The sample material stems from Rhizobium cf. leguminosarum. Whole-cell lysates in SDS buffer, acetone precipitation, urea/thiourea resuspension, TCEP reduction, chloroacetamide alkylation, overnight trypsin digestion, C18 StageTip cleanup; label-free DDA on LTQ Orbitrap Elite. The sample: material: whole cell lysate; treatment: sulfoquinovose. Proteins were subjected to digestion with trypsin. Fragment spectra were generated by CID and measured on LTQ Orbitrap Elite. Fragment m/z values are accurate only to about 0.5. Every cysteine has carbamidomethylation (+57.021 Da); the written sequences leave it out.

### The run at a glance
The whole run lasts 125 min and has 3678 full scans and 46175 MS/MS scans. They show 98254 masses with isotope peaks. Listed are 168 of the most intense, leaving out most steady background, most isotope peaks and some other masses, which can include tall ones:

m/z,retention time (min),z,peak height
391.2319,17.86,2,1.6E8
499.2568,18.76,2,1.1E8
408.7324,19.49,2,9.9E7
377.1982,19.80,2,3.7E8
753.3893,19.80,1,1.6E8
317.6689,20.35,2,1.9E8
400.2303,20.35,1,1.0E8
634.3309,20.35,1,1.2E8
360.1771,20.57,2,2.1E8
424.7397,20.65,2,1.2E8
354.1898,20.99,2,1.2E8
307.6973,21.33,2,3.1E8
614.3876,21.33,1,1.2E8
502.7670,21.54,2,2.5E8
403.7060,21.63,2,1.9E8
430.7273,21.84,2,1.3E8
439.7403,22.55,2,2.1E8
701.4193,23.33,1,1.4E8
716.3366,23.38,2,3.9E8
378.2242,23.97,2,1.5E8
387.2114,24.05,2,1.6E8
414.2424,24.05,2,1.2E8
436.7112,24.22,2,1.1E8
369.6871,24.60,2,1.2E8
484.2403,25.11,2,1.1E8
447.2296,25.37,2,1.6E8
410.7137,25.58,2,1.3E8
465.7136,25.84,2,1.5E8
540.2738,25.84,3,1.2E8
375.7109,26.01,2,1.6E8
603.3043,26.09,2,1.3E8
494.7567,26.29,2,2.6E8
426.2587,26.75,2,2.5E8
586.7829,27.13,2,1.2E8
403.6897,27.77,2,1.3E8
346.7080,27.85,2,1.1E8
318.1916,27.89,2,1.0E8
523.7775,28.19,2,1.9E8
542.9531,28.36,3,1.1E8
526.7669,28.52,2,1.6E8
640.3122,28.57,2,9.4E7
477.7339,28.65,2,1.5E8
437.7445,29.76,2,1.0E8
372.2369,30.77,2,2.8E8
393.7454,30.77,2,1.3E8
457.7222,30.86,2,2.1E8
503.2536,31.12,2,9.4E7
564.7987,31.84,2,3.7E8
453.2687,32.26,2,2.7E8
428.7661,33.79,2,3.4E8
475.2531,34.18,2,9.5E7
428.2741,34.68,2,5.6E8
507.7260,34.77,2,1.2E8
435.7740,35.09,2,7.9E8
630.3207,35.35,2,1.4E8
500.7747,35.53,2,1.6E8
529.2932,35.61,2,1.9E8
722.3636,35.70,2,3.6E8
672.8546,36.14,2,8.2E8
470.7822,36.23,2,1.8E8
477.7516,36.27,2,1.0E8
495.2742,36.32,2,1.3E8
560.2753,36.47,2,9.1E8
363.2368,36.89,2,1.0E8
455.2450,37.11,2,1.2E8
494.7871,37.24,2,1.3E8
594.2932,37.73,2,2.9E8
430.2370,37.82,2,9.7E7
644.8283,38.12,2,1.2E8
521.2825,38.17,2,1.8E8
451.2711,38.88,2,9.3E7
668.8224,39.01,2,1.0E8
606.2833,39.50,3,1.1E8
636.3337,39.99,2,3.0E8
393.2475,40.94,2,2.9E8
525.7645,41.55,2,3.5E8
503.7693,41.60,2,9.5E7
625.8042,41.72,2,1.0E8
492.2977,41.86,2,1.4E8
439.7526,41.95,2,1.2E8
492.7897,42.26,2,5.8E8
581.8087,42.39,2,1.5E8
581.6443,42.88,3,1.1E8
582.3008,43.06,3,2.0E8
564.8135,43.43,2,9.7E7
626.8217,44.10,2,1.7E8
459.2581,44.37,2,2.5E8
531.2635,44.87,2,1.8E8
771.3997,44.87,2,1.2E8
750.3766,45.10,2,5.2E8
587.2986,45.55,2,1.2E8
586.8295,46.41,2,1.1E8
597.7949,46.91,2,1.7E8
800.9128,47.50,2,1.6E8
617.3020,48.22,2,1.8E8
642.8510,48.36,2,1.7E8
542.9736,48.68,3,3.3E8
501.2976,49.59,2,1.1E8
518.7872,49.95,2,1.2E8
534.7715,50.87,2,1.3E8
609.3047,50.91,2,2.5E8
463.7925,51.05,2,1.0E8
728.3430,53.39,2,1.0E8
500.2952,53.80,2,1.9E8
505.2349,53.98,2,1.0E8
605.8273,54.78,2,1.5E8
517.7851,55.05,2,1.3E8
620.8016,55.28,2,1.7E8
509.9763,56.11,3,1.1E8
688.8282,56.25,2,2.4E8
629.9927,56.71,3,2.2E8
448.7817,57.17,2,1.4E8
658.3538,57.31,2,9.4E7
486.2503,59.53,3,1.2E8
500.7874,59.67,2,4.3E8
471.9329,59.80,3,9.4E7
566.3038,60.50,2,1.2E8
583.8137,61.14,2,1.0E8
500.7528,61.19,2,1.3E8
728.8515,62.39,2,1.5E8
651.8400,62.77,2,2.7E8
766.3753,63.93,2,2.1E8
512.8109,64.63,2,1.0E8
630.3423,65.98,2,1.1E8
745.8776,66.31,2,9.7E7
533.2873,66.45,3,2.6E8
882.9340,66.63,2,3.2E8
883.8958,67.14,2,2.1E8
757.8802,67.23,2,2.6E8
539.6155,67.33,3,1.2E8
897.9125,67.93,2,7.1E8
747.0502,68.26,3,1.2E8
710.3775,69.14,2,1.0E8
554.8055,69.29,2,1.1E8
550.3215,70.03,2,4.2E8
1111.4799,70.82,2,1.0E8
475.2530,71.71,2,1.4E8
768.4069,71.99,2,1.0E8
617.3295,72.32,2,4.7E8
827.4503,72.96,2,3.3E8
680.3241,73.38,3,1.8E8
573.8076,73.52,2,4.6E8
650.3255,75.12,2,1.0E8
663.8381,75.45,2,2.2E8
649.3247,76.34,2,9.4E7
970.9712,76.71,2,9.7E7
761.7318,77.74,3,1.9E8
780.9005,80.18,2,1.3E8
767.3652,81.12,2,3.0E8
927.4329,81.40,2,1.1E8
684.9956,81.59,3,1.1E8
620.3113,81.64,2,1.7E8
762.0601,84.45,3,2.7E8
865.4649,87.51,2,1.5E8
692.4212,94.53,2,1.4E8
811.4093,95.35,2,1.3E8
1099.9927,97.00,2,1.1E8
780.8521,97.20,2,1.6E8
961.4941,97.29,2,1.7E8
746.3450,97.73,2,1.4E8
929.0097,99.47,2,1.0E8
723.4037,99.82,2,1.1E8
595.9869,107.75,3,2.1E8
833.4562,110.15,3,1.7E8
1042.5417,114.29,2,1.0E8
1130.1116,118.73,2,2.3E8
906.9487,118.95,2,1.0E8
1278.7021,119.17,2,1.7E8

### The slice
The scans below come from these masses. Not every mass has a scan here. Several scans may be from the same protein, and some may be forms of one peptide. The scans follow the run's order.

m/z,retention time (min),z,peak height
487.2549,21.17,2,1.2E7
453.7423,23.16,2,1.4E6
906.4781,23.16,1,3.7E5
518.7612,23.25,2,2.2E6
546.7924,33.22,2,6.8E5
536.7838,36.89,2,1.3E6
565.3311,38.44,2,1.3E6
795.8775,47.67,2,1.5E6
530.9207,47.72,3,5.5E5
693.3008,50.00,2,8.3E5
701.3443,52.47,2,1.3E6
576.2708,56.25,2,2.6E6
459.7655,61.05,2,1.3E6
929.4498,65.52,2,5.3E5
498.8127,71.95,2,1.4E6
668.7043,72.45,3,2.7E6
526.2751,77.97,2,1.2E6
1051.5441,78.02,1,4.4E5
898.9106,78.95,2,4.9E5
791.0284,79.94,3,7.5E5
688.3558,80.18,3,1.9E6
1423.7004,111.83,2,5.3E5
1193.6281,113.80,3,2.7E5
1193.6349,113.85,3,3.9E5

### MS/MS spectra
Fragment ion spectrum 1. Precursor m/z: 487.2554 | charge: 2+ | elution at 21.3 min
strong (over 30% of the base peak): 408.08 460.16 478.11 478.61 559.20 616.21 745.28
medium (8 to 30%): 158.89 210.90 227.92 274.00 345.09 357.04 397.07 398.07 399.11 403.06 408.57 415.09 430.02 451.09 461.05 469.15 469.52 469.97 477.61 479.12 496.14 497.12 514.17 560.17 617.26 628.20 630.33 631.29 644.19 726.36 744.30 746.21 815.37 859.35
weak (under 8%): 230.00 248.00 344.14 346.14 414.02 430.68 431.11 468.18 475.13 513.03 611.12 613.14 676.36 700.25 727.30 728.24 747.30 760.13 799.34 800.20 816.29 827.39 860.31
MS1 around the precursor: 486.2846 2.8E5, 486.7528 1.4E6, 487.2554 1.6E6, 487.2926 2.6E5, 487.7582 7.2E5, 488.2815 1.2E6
Best candidate: SAANAVGEVR
Reliability: 99%
Runners-up: nothing close
Matched peaks:
| m/z | ion |
|---|---|
| 158.89 | b(2) |
| 230.00 | b(3) |
| 274.00 | y(2) |
| 344.14 | b(4) |
| 397.07 | b(5)-H2O |
| 398.07 | b(5)-NH3 |
| 399.11 | b(5)-NH3 isotope |
| 403.06 | y(3) |
| 408.08 | y(8) 2+ |
| 415.09 | b(5) |
| 460.16 | y(4) |
| 461.05 | y(4) isotope |
| 478.11 | precursor-H2O 2+ |
| 496.14 | b(6)-H2O |
| 497.12 | b(6)-NH3 |
| 514.17 | b(6) |
| 559.20 | y(5) |
| 560.17 | y(5) isotope |
| 630.33 | y(6) |
| 700.25 | b(8) |
| 744.30 | y(7) |
| 799.34 | b(9) |
| 815.37 | y(8) |
| 816.29 | y(8) isotope |

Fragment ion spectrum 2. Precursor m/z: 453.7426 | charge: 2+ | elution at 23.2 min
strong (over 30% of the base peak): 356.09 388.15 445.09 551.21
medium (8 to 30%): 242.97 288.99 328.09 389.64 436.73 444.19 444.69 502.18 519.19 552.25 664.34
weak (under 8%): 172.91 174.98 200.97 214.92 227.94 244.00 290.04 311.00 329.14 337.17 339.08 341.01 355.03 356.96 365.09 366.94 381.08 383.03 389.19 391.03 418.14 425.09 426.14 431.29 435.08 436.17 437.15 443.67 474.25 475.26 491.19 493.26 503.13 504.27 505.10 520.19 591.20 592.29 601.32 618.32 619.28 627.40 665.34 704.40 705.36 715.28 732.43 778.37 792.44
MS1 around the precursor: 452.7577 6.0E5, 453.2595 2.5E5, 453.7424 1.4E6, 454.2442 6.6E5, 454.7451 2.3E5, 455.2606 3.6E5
Best candidate: AGNLYVNR
Reliability: 99%
Runners-up: nothing close
Matched peaks:
| m/z | ion |
|---|---|
| 242.97 | b(3) |
| 288.99 | y(2) |
| 328.09 | a(4) |
| 356.09 | b(4) |
| 356.96 | b(4) isotope |
| 388.15 | y(3) |
| 389.19 | y(3) isotope |
| 389.64 | y(6) 2+ |
| 418.14 | y(7) 2+ |
| 445.09 | precursor-H2O 2+ |
| 502.18 | b(5)-NH3 |
| 503.13 | b(5)-NH3 isotope |
| 519.19 | b(5) |
| 520.19 | b(5) isotope |
| 551.21 | y(4) |
| 552.25 | y(4) isotope |
| 601.32 | b(6)-NH3 |
| 618.32 | b(6) |
| 619.28 | b(6) isotope |
| 664.34 | y(5) |
| 665.34 | y(5) isotope |
| 778.37 | y(6) |

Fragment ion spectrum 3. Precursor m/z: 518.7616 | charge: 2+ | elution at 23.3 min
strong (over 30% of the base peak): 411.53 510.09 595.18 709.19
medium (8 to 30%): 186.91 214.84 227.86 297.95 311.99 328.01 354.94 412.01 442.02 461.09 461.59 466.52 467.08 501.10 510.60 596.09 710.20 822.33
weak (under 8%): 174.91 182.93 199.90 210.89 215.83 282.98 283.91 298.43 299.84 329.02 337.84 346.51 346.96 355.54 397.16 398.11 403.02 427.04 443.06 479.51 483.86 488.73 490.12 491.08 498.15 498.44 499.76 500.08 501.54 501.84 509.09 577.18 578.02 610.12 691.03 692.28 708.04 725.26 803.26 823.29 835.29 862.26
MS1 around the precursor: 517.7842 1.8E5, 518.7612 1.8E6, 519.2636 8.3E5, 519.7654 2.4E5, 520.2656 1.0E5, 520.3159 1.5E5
Best candidate: DVLNPADHR
Reliability: 99%
Runners-up: nothing close
Matched peaks:
| m/z | ion |
|---|---|
| 174.91 | y(1) |
| 186.91 | a(2) |
| 214.84 | b(2) |
| 297.95 | y(5) 2+ |
| 311.99 | y(2) |
| 328.01 | b(3) |
| 354.94 | y(6) 2+ |
| 411.53 | y(7) 2+ |
| 427.04 | y(3) |
| 442.02 | b(4) |
| 443.06 | b(4) isotope |
| 461.09 | y(8) 2+ |
| 498.15 | y(4) |
| 510.09 | precursor-H2O 2+ |
| 510.60 | precursor-NH3 2+ |
| 577.18 | y(5)-H2O |
| 595.18 | y(5) |
| 596.09 | y(5) isotope |
| 610.12 | b(6) |
| 709.19 | y(6) |
| 710.20 | y(6) isotope |
| 725.26 | b(7) |
| 822.33 | y(7) |
| 823.29 | y(7) isotope |
| 862.26 | b(8) |

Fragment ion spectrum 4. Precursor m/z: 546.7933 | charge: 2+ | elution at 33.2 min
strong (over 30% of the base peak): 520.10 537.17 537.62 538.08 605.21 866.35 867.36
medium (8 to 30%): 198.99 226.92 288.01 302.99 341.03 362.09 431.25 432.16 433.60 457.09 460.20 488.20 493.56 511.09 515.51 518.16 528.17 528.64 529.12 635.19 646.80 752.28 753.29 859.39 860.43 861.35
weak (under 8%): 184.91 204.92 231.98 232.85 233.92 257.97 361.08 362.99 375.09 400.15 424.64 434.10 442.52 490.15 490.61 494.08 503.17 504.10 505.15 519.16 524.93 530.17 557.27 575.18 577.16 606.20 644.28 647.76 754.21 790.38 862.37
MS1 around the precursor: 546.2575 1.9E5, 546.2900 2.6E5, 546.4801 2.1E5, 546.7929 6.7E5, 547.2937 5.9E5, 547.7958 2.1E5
Best candidate: IINFSSQAGR
Reliability: 99%
Runners-up: nothing close
Matched peaks:
| m/z | ion |
|---|---|
| 198.99 | a(2) |
| 231.98 | y(2) |
| 302.99 | y(3) or y(6) 2+ |
| 341.03 | b(3) |
| 431.25 | y(4) |
| 433.60 | y(8) 2+ |
| 460.20 | a(4) |
| 488.20 | b(4) |
| 490.15 | y(9) 2+ |
| 518.16 | y(5) |
| 519.16 | y(5) isotope |
| 537.62 | precursor-H2O 2+ |
| 557.27 | b(5)-H2O |
| 575.18 | b(5) |
| 605.21 | y(6) |
| 606.20 | y(6) isotope |
| 644.28 | b(6)-H2O |
| 752.28 | y(7) |
| 753.29 | y(7) isotope |
| 790.38 | b(7) |
| 861.35 | b(8) |
| 862.37 | b(8) isotope |
| 866.35 | y(8) |
| 867.36 | y(8) isotope |

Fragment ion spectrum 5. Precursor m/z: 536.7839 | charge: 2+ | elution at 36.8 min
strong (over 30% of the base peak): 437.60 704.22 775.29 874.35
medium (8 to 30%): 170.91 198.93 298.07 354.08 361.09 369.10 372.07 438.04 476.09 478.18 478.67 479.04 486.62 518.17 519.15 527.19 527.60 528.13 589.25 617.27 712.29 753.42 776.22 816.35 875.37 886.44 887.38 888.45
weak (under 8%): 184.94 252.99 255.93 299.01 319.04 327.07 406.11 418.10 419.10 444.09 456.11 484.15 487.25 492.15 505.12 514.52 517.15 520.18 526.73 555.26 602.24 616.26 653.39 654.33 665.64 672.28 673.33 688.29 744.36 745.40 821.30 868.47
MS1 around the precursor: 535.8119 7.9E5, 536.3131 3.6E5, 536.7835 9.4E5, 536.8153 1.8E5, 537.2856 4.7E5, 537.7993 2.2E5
Best candidate: VVVADLDGER
Reliability: 99%
Runners-up: nothing close
Matched peaks:
| m/z | ion |
|---|---|
| 198.93 | b(2) |
| 298.07 | b(3) |
| 361.09 | y(3) |
| 369.10 | b(4) |
| 437.60 | y(8) 2+ |
| 476.09 | y(4) |
| 484.15 | b(5) |
| 487.25 | y(9) 2+ |
| 527.60 | precursor-H2O 2+ |
| 589.25 | y(5) |
| 704.22 | y(6) |
| 712.29 | b(7) |
| 775.29 | y(7) |
| 776.22 | y(7) isotope |
| 874.35 | y(8) |
| 875.37 | y(8) isotope |

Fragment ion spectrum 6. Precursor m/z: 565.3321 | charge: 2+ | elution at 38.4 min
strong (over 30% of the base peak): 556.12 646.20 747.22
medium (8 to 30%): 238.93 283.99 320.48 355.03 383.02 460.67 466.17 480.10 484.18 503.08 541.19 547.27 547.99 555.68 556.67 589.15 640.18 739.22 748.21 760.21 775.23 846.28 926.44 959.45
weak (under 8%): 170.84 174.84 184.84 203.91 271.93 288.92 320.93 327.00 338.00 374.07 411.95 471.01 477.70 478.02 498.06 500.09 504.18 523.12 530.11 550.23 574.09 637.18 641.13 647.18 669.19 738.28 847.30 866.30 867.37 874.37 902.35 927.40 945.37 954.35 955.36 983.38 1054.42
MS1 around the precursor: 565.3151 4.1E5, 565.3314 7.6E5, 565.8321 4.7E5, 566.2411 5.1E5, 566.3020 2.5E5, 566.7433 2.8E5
Best candidate: VALVTGAGSGIGK
Reliability: 85%
Runners-up: VALVTGGASGIGK (prob. 5%)
More than one peptide fits the precursor and some of the fragments.
Matched peaks, taking the likeliest candidate:
| m/z | ion |
|---|---|
| 170.84 | b(2) |
| 203.91 | y(2) |
| 283.99 | b(3) |
| 355.03 | a(4) |
| 374.07 | y(4) |
| 383.02 | b(4) |
| 466.17 | b(5)-H2O |
| 480.10 | y(11) 2+ |
| 484.18 | b(5) |
| 500.09 | y(6)-H2O |
| 523.12 | b(6)-H2O |
| 541.19 | b(6) |
| 556.12 | precursor-H2O 2+ |
| 589.15 | y(7) |
| 646.20 | y(8) |
| 647.18 | y(8) isotope |
| 669.19 | b(8) |
| 738.28 | b(9)-H2O |
| 747.22 | y(9) |
| 748.21 | y(9) isotope |
| 846.28 | y(10) |
| 847.30 | y(10) isotope |
| 926.44 | b(11) |
| 927.40 | b(11) isotope |
| 959.45 | y(11) |
| 983.38 | b(12) |

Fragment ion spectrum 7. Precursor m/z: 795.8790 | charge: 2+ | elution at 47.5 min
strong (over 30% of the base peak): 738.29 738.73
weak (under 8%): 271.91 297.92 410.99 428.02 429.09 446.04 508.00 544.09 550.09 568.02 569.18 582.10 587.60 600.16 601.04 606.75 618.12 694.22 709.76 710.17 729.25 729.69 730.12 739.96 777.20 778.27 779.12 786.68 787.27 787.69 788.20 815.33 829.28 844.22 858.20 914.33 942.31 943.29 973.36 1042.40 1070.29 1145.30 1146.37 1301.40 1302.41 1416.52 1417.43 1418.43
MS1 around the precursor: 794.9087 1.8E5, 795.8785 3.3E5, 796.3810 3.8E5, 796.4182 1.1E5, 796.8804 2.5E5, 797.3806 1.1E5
Best candidate: DGPFSGALVEGDRDR
Reliability: 99%
Runners-up: nothing close
Matched peaks:
| m/z | ion |
|---|---|
| 428.02 | y(3)-H2O |
| 446.04 | y(3) |
| 618.12 | y(5) |
| 738.29 | y(14) 2+ |
| 786.68 | precursor-H2O 2+ |
| 844.22 | b(9) |
| 1145.30 | b(12) |
| 1146.37 | b(12) isotope |
| 1301.40 | b(13) |
| 1302.41 | b(13) isotope |
| 1416.52 | b(14) |
| 1417.43 | b(14) isotope |

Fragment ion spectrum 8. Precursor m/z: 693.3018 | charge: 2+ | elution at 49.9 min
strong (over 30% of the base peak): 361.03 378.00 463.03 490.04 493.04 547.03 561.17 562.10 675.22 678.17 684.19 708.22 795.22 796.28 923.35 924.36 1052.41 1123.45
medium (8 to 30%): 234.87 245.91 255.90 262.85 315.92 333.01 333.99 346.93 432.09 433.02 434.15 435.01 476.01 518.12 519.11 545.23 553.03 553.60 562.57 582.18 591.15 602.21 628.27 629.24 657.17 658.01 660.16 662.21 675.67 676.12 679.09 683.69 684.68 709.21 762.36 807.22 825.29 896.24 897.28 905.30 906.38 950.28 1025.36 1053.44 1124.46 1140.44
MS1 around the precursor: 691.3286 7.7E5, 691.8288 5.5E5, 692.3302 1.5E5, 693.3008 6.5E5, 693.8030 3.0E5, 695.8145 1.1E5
Best candidate: DFAEQSFAEDAR
Reliability: 99%
Runners-up: nothing close
Matched peaks:
| m/z | ion |
|---|---|
| 245.91 | y(2) |
| 262.85 | b(2) |
| 333.99 | b(3) |
| 361.03 | y(3) |
| 463.03 | b(4) |
| 490.04 | y(4) |
| 561.17 | y(5) |
| 591.15 | b(5) |
| 660.16 | b(6)-H2O |
| 678.17 | b(6) |
| 679.09 | b(6) isotope |
| 684.19 | precursor-H2O 2+ |
| 708.22 | y(6) |
| 709.21 | y(6) isotope |
| 795.22 | y(7) |
| 796.28 | y(7) isotope |
| 807.22 | b(7)-H2O |
| 825.29 | b(7) |
| 896.24 | b(8) |
| 897.28 | b(8) isotope |
| 905.30 | y(8)-H2O |
| 923.35 | y(8) |
| 924.36 | y(8) isotope |
| 1025.36 | b(9) |
| 1052.41 | y(9) |
| 1053.44 | y(9) isotope |
| 1123.45 | y(10) |
| 1124.46 | y(10) isotope |
| 1140.44 | b(10) |

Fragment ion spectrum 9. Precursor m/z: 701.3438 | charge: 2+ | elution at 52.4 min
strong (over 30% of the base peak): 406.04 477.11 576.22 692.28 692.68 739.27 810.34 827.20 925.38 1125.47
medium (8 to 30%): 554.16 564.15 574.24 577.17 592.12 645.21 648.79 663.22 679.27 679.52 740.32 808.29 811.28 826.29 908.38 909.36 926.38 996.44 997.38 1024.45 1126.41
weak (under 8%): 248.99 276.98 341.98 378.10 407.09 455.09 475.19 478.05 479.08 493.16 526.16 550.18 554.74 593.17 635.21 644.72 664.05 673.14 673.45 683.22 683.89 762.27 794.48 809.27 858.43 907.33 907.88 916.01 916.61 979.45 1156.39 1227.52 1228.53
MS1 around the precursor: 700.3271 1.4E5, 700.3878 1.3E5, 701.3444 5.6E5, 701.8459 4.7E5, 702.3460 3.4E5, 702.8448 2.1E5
Best candidate: IYTDVAYVACAR
Reliability: 99%
Runners-up: nothing close
Matched peaks:
| m/z | ion |
|---|---|
| 248.99 | a(2) |
| 276.98 | b(2) |
| 378.10 | b(3) |
| 406.04 | y(3) |
| 407.09 | y(3) isotope |
| 455.09 | y(8) 2+ |
| 475.19 | b(4)-H2O |
| 477.11 | y(4) |
| 478.05 | y(4) isotope |
| 493.16 | b(4) |
| 554.16 | y(10)-H2O 2+ |
| 564.15 | a(5) |
| 574.24 | b(5)-H2O |
| 576.22 | y(5) |
| 577.17 | y(5) isotope |
| 592.12 | b(5) |
| 593.17 | b(5) isotope |
| 635.21 | a(6) |
| 644.72 | y(11) 2+ |
| 645.21 | b(6)-H2O |
| 663.22 | b(6) |
| 664.05 | b(6) isotope |
| 692.28 | precursor-H2O 2+ |
| 739.27 | y(6) |
| 740.32 | y(6) isotope |
| 808.29 | b(7)-H2O |
| 809.27 | b(7)-H2O isotope |
| 810.34 | y(7) |
| 811.28 | y(7) isotope |
| 826.29 | b(7) |
| 907.33 | b(8)-H2O |
| 909.36 | y(8) |
| 925.38 | b(8) |
| 926.38 | b(8) isotope |
| 996.44 | b(9) |
| 997.38 | b(9) isotope |
| 1024.45 | y(9) |
| 1125.47 | y(10) |
| 1126.41 | y(10) isotope |
| 1156.39 | b(10) |
| 1227.52 | b(11) |

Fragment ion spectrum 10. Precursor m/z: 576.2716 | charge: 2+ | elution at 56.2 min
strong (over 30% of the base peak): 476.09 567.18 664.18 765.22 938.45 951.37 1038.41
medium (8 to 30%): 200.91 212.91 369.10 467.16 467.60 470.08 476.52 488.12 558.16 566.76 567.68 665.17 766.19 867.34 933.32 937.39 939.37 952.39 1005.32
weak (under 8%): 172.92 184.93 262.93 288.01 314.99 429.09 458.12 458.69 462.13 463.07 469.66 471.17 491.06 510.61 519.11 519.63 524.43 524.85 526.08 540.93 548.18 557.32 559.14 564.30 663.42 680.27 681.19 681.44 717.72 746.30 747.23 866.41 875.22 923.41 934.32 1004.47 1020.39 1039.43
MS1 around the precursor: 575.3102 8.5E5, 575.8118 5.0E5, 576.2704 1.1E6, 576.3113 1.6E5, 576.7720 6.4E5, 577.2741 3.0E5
Best candidate: ISWTSDWEK
Reliability: 99%
Runners-up: nothing close
Matched peaks:
| m/z | ion |
|---|---|
| 200.91 | b(2) |
| 369.10 | b(3)-H2O |
| 462.13 | y(3) |
| 467.16 | y(7)-H2O 2+ |
| 470.08 | b(4)-H2O |
| 471.17 | b(4)-H2O isotope |
| 476.09 | y(7) 2+ |
| 488.12 | b(4) |
| 519.63 | y(8) 2+ |
| 567.18 | precursor-H2O 2+ |
| 664.18 | y(5) |
| 665.17 | y(5) isotope |
| 765.22 | y(6) |
| 766.19 | y(6) isotope |
| 933.32 | y(7)-H2O |
| 951.37 | y(7) |
| 952.39 | y(7) isotope |
| 1005.32 | b(8) |
| 1020.39 | y(8)-H2O |
| 1038.41 | y(8) |
| 1039.43 | y(8) isotope |

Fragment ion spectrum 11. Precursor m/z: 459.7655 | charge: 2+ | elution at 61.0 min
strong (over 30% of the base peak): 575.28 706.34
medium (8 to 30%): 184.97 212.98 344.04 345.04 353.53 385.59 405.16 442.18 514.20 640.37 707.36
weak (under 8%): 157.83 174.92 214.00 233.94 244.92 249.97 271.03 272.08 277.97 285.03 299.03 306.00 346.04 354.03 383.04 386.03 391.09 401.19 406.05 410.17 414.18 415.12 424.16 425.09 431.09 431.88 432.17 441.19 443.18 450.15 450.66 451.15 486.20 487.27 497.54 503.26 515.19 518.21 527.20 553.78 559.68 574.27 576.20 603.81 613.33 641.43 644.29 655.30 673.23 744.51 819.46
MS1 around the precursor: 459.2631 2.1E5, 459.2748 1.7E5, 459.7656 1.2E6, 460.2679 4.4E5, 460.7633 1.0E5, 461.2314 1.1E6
Best candidate: VLMGIVMR
Reliability: 99%
Runners-up: nothing close
Matched peaks:
| m/z | ion |
|---|---|
| 174.92 | y(1) |
| 184.97 | a(2) |
| 212.98 | b(2) |
| 306.00 | y(2) |
| 344.04 | b(3) |
| 353.53 | y(6) 2+ |
| 383.04 | b(4)-H2O |
| 401.19 | b(4) |
| 405.16 | y(3) |
| 406.05 | y(3) isotope |
| 514.20 | b(5) |
| 515.19 | b(5) isotope |
| 518.21 | y(4) |
| 575.28 | y(5) |
| 576.20 | y(5) isotope |
| 613.33 | b(6) |
| 706.34 | y(6) |
| 707.36 | y(6) isotope |

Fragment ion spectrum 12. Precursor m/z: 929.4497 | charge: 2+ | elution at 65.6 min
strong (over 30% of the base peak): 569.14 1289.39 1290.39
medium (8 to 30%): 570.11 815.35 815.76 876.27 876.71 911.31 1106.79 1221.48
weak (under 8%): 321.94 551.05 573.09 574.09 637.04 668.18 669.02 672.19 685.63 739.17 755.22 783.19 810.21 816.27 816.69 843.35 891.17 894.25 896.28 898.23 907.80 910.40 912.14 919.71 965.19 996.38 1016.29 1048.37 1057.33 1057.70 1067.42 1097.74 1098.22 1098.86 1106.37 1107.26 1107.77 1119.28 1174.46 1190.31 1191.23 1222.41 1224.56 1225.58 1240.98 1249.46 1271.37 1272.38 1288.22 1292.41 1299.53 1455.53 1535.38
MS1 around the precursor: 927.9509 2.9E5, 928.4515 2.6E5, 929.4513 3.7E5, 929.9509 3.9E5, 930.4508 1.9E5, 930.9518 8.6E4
Best candidate: MAAEYAPQWAAVPPAER
Reliability: 99%
Runners-up: nothing close
Matched peaks:
| m/z | ion |
|---|---|
| 551.05 | y(5)-H2O |
| 569.14 | y(5) |
| 570.11 | y(5) isotope |
| 637.04 | b(6) |
| 668.18 | y(6) |
| 669.02 | y(6) isotope |
| 739.17 | y(7) |
| 810.21 | y(8) |
| 996.38 | y(9) |
| 1048.37 | b(9) |
| 1106.37 | y(10)-H2O |
| 1119.28 | b(10) |
| 1190.31 | b(11) |
| 1191.23 | b(11) isotope |
| 1221.48 | y(11) |
| 1222.41 | y(11) isotope |
| 1271.37 | b(12)-H2O |
| 1289.39 | b(12) |
| 1290.39 | b(12) isotope |
| 1292.41 | y(12) |

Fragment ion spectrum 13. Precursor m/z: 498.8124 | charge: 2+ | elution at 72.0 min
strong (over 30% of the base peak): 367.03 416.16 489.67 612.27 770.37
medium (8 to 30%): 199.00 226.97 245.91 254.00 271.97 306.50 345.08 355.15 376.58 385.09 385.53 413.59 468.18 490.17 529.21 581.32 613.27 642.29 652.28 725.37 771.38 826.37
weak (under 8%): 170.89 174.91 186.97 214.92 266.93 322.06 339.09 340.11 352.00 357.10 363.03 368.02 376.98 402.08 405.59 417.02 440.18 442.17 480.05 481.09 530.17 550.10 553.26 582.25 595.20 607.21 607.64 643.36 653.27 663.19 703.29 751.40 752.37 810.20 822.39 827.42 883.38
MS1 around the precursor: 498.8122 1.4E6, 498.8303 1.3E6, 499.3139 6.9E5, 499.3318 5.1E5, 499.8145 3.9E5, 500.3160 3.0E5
Best candidate: GITLPLGGLR
Reliability: 95%
Runners-up: nothing close
Matched peaks:
| m/z | ion |
|---|---|
| 170.89 | b(2) |
| 174.91 | y(1) |
| 254.00 | b(3)-H2O |
| 271.97 | b(3) |
| 306.50 | y(6) 2+ |
| 345.08 | y(3) |
| 357.10 | a(4) |
| 367.03 | b(4)-H2O |
| 368.02 | b(4)-H2O isotope |
| 385.09 | b(4) |
| 402.08 | y(4) |
| 413.59 | y(8) 2+ |
| 489.67 | precursor-H2O 2+ |
| 612.27 | y(6) |
| 613.27 | y(6) isotope |
| 652.28 | b(7) |
| 653.27 | b(7) isotope |
| 725.37 | y(7) |
| 822.39 | b(9) |
| 826.37 | y(8) |
| 827.42 | y(8) isotope |

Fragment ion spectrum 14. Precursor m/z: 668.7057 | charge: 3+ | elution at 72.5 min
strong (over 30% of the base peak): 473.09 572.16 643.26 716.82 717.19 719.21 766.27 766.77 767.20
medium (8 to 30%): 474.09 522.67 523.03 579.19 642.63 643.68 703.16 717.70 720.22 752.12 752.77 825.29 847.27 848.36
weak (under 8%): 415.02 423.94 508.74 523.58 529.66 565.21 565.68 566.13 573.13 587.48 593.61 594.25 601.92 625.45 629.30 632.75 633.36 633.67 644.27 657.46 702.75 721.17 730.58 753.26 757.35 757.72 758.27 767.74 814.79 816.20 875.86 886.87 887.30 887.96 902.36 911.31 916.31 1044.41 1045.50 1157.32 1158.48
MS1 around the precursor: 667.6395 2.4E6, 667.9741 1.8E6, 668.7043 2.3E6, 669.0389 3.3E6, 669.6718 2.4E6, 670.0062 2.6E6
Best candidate: ILHEAGVPVGALQFVPGSGR
Reliability: 99%
Runners-up: nothing close
Matched peaks:
| m/z | ion |
|---|---|
| 473.09 | y(5) |
| 474.09 | y(5) isotope |
| 522.67 | b(11) 2+ |
| 572.16 | y(6) |
| 573.13 | y(6) isotope |
| 579.19 | b(12) 2+ |
| 594.25 | y(12) 2+ |
| 642.63 | y(13) 2+ |
| 643.68 | b(13) 2+ |
| 716.82 | b(14) 2+ |
| 719.21 | y(7) |
| 766.27 | b(15) 2+ |
| 814.79 | b(16) 2+ |
| 847.27 | y(8) |
| 848.36 | y(8) isotope |
| 886.87 | b(18) 2+ |
| 916.31 | b(9) |
| 1044.41 | b(11) |
| 1045.50 | b(11) isotope |

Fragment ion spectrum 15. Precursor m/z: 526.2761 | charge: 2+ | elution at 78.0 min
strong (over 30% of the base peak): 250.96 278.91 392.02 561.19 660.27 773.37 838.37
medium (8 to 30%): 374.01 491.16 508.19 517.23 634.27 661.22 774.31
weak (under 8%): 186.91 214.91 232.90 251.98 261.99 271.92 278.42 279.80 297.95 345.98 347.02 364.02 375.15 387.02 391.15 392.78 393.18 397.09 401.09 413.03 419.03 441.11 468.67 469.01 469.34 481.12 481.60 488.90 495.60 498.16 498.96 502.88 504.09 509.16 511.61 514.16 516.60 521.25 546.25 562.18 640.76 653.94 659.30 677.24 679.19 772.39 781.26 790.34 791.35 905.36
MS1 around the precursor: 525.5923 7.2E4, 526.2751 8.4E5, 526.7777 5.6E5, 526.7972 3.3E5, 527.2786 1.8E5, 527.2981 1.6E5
Best candidate: DYIVWLDK
Reliability: 98%
Runners-up: nothing close
Matched peaks:
| m/z | ion |
|---|---|
| 250.96 | a(2) |
| 278.91 | b(2) |
| 364.02 | a(3) |
| 374.01 | b(3)-H2O |
| 392.02 | b(3) |
| 468.67 | y(7) 2+ |
| 491.16 | b(4) |
| 517.23 | precursor-H2O 2+ |
| 561.19 | y(4) |
| 562.18 | y(4) isotope |
| 659.30 | b(5)-H2O |
| 660.27 | y(5) |
| 661.22 | y(5) isotope |
| 677.24 | b(5) |
| 772.39 | b(6)-H2O |
| 773.37 | y(6) |
| 774.31 | y(6) isotope |
| 790.34 | b(6) |
| 791.35 | b(6) isotope |
| 905.36 | b(7) |

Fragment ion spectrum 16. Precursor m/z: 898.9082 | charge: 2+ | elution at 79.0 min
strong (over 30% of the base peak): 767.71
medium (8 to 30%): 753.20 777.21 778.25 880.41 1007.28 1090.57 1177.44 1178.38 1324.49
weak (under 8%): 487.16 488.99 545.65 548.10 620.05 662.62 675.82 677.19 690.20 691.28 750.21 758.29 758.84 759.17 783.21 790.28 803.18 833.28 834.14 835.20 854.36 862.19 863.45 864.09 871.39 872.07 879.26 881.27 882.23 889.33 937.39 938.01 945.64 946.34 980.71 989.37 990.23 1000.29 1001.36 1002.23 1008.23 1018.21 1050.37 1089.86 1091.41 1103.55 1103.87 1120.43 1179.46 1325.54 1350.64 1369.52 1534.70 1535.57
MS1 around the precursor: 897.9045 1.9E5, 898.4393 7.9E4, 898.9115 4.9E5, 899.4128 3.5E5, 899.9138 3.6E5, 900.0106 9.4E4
Best candidate: MMPLFGIQETEEESR
Reliability: 99%
Runners-up: nothing close
Matched peaks:
| m/z | ion |
|---|---|
| 677.19 | b(6) |
| 750.21 | y(6) |
| 767.71 | y(13) 2+ |
| 790.28 | b(7) |
| 833.28 | y(14) 2+ |
| 862.19 | y(7)-NH3 |
| 879.26 | y(7) |
| 989.37 | y(8)-H2O |
| 990.23 | y(8)-NH3 |
| 1007.28 | y(8) |
| 1008.23 | y(8) isotope |
| 1177.44 | y(10) |
| 1178.38 | y(10) isotope |
| 1324.49 | y(11) |
| 1325.54 | y(11) isotope |
| 1534.70 | y(13) |
| 1535.57 | b(13) |

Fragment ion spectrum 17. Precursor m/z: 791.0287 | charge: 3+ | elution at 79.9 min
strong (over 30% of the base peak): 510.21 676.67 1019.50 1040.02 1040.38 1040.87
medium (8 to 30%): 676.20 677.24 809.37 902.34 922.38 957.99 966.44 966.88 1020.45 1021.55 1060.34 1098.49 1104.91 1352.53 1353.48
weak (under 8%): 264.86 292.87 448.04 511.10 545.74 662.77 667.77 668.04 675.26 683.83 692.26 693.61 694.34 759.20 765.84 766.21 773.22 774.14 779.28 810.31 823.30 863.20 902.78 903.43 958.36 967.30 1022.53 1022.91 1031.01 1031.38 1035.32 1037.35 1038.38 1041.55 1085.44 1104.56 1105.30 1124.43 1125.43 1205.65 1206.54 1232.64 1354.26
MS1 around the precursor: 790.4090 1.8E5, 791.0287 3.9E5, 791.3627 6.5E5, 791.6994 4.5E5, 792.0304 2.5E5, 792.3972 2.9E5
Best candidate: YEFQCLHGMGEPLYDEVVGK
Reliability: 99%
Runners-up: nothing close
Matched peaks:
| m/z | ion |
|---|---|
| 510.21 | y(9) 2+ |
| 667.77 | b(11)-H2O 2+ |
| 676.67 | b(11) 2+ |
| 765.84 | y(14) 2+ |
| 809.37 | y(7) |
| 810.31 | y(7) isotope |
| 823.30 | b(6)-H2O |
| 902.34 | y(16) 2+ |
| 922.38 | y(8) |
| 966.88 | y(17) 2+ |
| 1019.50 | y(9) |
| 1020.45 | y(9) isotope |
| 1035.32 | b(8) |
| 1040.38 | y(18) 2+ |
| 1104.91 | y(19) 2+ or b(19)-NH3 2+ |
| 1205.65 | y(11) |
| 1352.53 | b(11) |
| 1353.48 | b(11) isotope |

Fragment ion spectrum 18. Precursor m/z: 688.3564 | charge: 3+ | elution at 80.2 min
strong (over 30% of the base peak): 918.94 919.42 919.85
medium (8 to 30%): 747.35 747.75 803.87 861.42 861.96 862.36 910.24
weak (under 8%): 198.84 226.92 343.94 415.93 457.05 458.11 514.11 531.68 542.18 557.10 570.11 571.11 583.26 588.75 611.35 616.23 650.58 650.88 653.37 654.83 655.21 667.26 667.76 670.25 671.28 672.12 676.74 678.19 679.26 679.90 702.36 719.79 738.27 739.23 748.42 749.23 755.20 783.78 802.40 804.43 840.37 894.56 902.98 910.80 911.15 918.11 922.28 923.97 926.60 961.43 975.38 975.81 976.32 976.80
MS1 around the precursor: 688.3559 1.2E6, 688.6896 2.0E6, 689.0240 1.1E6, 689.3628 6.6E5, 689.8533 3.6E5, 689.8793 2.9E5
Best candidate: LIDDINASGYGLTFGLHTR
Reliability: 99%
Runners-up: nothing close
Matched peaks:
| m/z | ion |
|---|---|
| 226.92 | b(2) |
| 457.05 | b(4) |
| 570.11 | b(5) |
| 583.26 | y(5) |
| 611.35 | y(11) 2+ |
| 654.83 | y(12) 2+ |
| 747.35 | y(14) 2+ |
| 755.20 | b(7) |
| 803.87 | y(15) 2+ |
| 861.42 | y(16) 2+ |
| 910.24 | y(17)-NH3 2+ or y(17)-H2O 2+ |
| 918.94 | y(17) 2+ |
| 975.38 | y(18) 2+ |

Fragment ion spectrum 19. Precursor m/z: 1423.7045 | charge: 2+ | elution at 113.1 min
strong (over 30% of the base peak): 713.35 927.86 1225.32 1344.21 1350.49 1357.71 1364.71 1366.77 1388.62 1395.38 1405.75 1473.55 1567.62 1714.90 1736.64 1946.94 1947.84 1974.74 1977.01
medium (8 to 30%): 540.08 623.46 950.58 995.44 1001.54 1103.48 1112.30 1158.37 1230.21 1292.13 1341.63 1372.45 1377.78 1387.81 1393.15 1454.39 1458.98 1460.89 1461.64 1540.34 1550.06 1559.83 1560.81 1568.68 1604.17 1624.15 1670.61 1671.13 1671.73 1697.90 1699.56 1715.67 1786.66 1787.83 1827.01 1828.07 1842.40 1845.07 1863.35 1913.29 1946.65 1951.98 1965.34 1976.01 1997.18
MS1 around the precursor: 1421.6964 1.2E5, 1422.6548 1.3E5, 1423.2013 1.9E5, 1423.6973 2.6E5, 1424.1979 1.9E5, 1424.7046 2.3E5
Best candidate: no confident match

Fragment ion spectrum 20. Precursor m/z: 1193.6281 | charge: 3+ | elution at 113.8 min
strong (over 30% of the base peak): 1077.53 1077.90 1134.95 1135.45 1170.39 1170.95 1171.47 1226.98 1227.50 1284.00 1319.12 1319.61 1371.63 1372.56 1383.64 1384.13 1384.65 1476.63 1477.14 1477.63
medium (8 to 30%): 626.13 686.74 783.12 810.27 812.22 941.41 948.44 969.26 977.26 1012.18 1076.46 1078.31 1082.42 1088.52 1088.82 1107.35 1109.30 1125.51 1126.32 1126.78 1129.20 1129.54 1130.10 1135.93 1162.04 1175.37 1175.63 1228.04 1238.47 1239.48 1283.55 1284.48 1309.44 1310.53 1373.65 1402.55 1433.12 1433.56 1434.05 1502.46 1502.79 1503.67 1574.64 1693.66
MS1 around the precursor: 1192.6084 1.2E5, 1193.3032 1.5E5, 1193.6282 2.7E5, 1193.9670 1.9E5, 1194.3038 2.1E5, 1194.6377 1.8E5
Best candidate: ISDPNVSVEALIADPAEIVAAMPVVGAPHAQ[Deamidated]IASPK
Reliability: 20%
Runners-up: ISDPNVSVEALIADPAEIVAAMPVVGAPHAQIASPK selected as M+1 (prob. 15%); ISDPN[Deamidated]VSVEALIADPAEIVAAMPVVGAPHAQIASPK (prob. 5%)
Matched peaks, taking the likeliest candidate:
| m/z | ion |
|---|---|
| 626.13 | b(6) |
| 686.74 | y(14) 2+ or y(21) 3+ |
| 812.22 | b(8) |
| 941.41 | b(9) |
| 1012.18 | b(10) or y(31)-H2O 3+ |
| 1077.53 | y(11) |
| 1077.90 | y(22) 2+ |
| 1088.82 | y(33) 3+ |
| 1107.35 | b(11)-H2O |
| 1125.51 | b(11) |
| 1126.32 | b(11) isotope |
| 1135.45 | y(23) 2+ |
| 1170.95 | y(24) 2+ |
| 1227.50 | y(25) 2+ |
| 1238.47 | b(12) |
| 1239.48 | b(12) isotope |
| 1284.00 | y(26) 2+ |
| 1309.44 | b(13) |
| 1310.53 | b(13) isotope |
| 1319.61 | y(27) 2+ |
| 1384.13 | y(28) 2+ |
| 1433.56 | y(29) 2+ |
| 1477.14 | y(30) 2+ |
| 1503.67 | y(15) |
| 1574.64 | y(16) |
| 1693.66 | a(17) |

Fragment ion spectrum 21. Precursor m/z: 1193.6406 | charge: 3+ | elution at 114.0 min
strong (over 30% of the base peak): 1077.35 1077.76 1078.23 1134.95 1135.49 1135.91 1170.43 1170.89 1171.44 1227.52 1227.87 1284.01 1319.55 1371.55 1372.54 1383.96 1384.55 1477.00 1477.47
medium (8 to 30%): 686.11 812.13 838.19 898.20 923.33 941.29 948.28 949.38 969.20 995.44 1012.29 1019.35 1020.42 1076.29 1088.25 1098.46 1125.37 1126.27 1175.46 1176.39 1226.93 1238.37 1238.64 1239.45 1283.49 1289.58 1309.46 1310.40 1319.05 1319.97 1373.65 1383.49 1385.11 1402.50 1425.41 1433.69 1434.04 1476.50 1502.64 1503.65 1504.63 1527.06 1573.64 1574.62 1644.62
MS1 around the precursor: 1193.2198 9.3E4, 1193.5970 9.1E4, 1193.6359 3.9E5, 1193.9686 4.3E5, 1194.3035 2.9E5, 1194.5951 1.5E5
Best candidate: ISDPNVSVEALIADPAEIVAAMPVVGAPHAQIASPK selected as M+1
Reliability: 65%
Runners-up: ISDPNVSVEALIADPAEIVAAMPVVGAPHAQ[Deamidated]IASPK (prob. 20%)
Deamidation and a 13C precursor both add about 1 Da.
Matched peaks, taking the likeliest candidate:
| m/z | ion |
|---|---|
| 923.33 | b(9)-H2O or y(28) 3+ |
| 941.29 | b(9) |
| 948.28 | y(9) |
| 949.38 | y(9) isotope |
| 1012.29 | b(10) |
| 1019.35 | y(10) |
| 1076.29 | y(11) |
| 1077.35 | y(22) 2+ |
| 1088.25 | y(33) 3+ |
| 1125.37 | b(11) |
| 1126.27 | b(11) isotope |
| 1135.49 | y(23) 2+ |
| 1170.89 | y(24) 2+ |
| 1175.46 | y(12) |
| 1176.39 | y(12) isotope |
| 1227.52 | y(25) 2+ |
| 1238.37 | b(12) |
| 1284.01 | y(26) 2+ |
| 1309.46 | b(13) |
| 1310.40 | b(13) isotope |
| 1319.55 | y(27) 2+ |
| 1371.55 | y(14) |
| 1372.54 | y(14) isotope |
| 1383.96 | y(28) 2+ |
| 1433.69 | y(29) 2+ |
| 1477.00 | y(30) 2+ |
| 1502.64 | y(15) |
| 1503.65 | y(15) isotope |
| 1573.64 | y(16) |
| 1644.62 | y(17) |

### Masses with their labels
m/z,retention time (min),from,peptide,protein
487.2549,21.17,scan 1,SAANAVGEVR,putA
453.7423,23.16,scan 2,AGNLYVNR,putA
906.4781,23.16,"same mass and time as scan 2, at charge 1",AGNLYVNR,putA
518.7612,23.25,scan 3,DVLNPADHR,putA
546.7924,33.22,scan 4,IINFSSQAGR,Sorbitol dehydrogenase (A0A179BK89)
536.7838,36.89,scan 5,VVVADLDGER,Sorbitol dehydrogenase (A0A179BK89)
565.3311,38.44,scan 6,VALVTGAGSGIGK,-
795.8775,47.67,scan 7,DGPFSGALVEGDRDR,putA
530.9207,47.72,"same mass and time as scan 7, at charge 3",DGPFSGALVEGDRDR,putA
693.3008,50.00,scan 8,DFAEQSFAEDAR,SnoaL-like domain-containing protein (A0A154IQF3)
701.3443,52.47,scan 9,IYTDVAYVACAR,putA
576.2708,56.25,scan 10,ISWTSDWEK,putA
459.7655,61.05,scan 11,VLMGIVMR,putA
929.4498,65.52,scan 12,MAAEYAPQWAAVPPAER,putA
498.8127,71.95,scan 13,GITLPLGGLR,exopolyphosphatase (A0A179B922)
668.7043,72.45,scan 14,ILHEAGVPVGALQFVPGSGR,putA
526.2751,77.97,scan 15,DYIVWLDK,putA
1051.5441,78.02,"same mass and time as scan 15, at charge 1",DYIVWLDK,putA
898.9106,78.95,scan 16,MMPLFGIQETEEESR,exopolyphosphatase (A0A179B922)
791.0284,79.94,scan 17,YEFQCLHGMGEPLYDEVVGK,putA
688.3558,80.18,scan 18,LIDDINASGYGLTFGLHTR,putA
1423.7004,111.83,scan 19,unlabelled,-
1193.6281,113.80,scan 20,ISDPNVSVEALIADPAEIVAAMPVVGAPHAQ[Deamidated]IASPK (only a guess),"putA, if the peptide is right"
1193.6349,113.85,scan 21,ISDPNVSVEALIADPAEIVAAMPVVGAPHAQIASPK selected as M+1 (uncertain),putA

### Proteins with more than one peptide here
- Scans 1, 2, 3, 7, 9, 10, 11, 12, 14, 15, 17, 18 and 21: 13 peptides of Bifunctional protein PutA (putA, A0A7Y2R0L6, Rhizobium laguerreae). These scans cover residues 398-409, 446-465, 505-540, 593-601, 621-637, 654-661, 666-675, 747-766, 961-979, 993-1000, 1054-1061 and 1151-1174 of its 1235 residues. Scan 20 may belong here too.
- Scans 4 and 5: 2 peptides of Sorbitol dehydrogenase (A4U53_26495, A0A179BK89, Rhizobium leguminosarum). These scans cover residues 38-47 and 140-149 of its 262 residues.
- Scans 13 and 16: 2 peptides of exopolyphosphatase (A4U53_10200, A0A179B922, Rhizobium leguminosarum). These scans cover residues 164-173 and 344-358 of its 506 residues.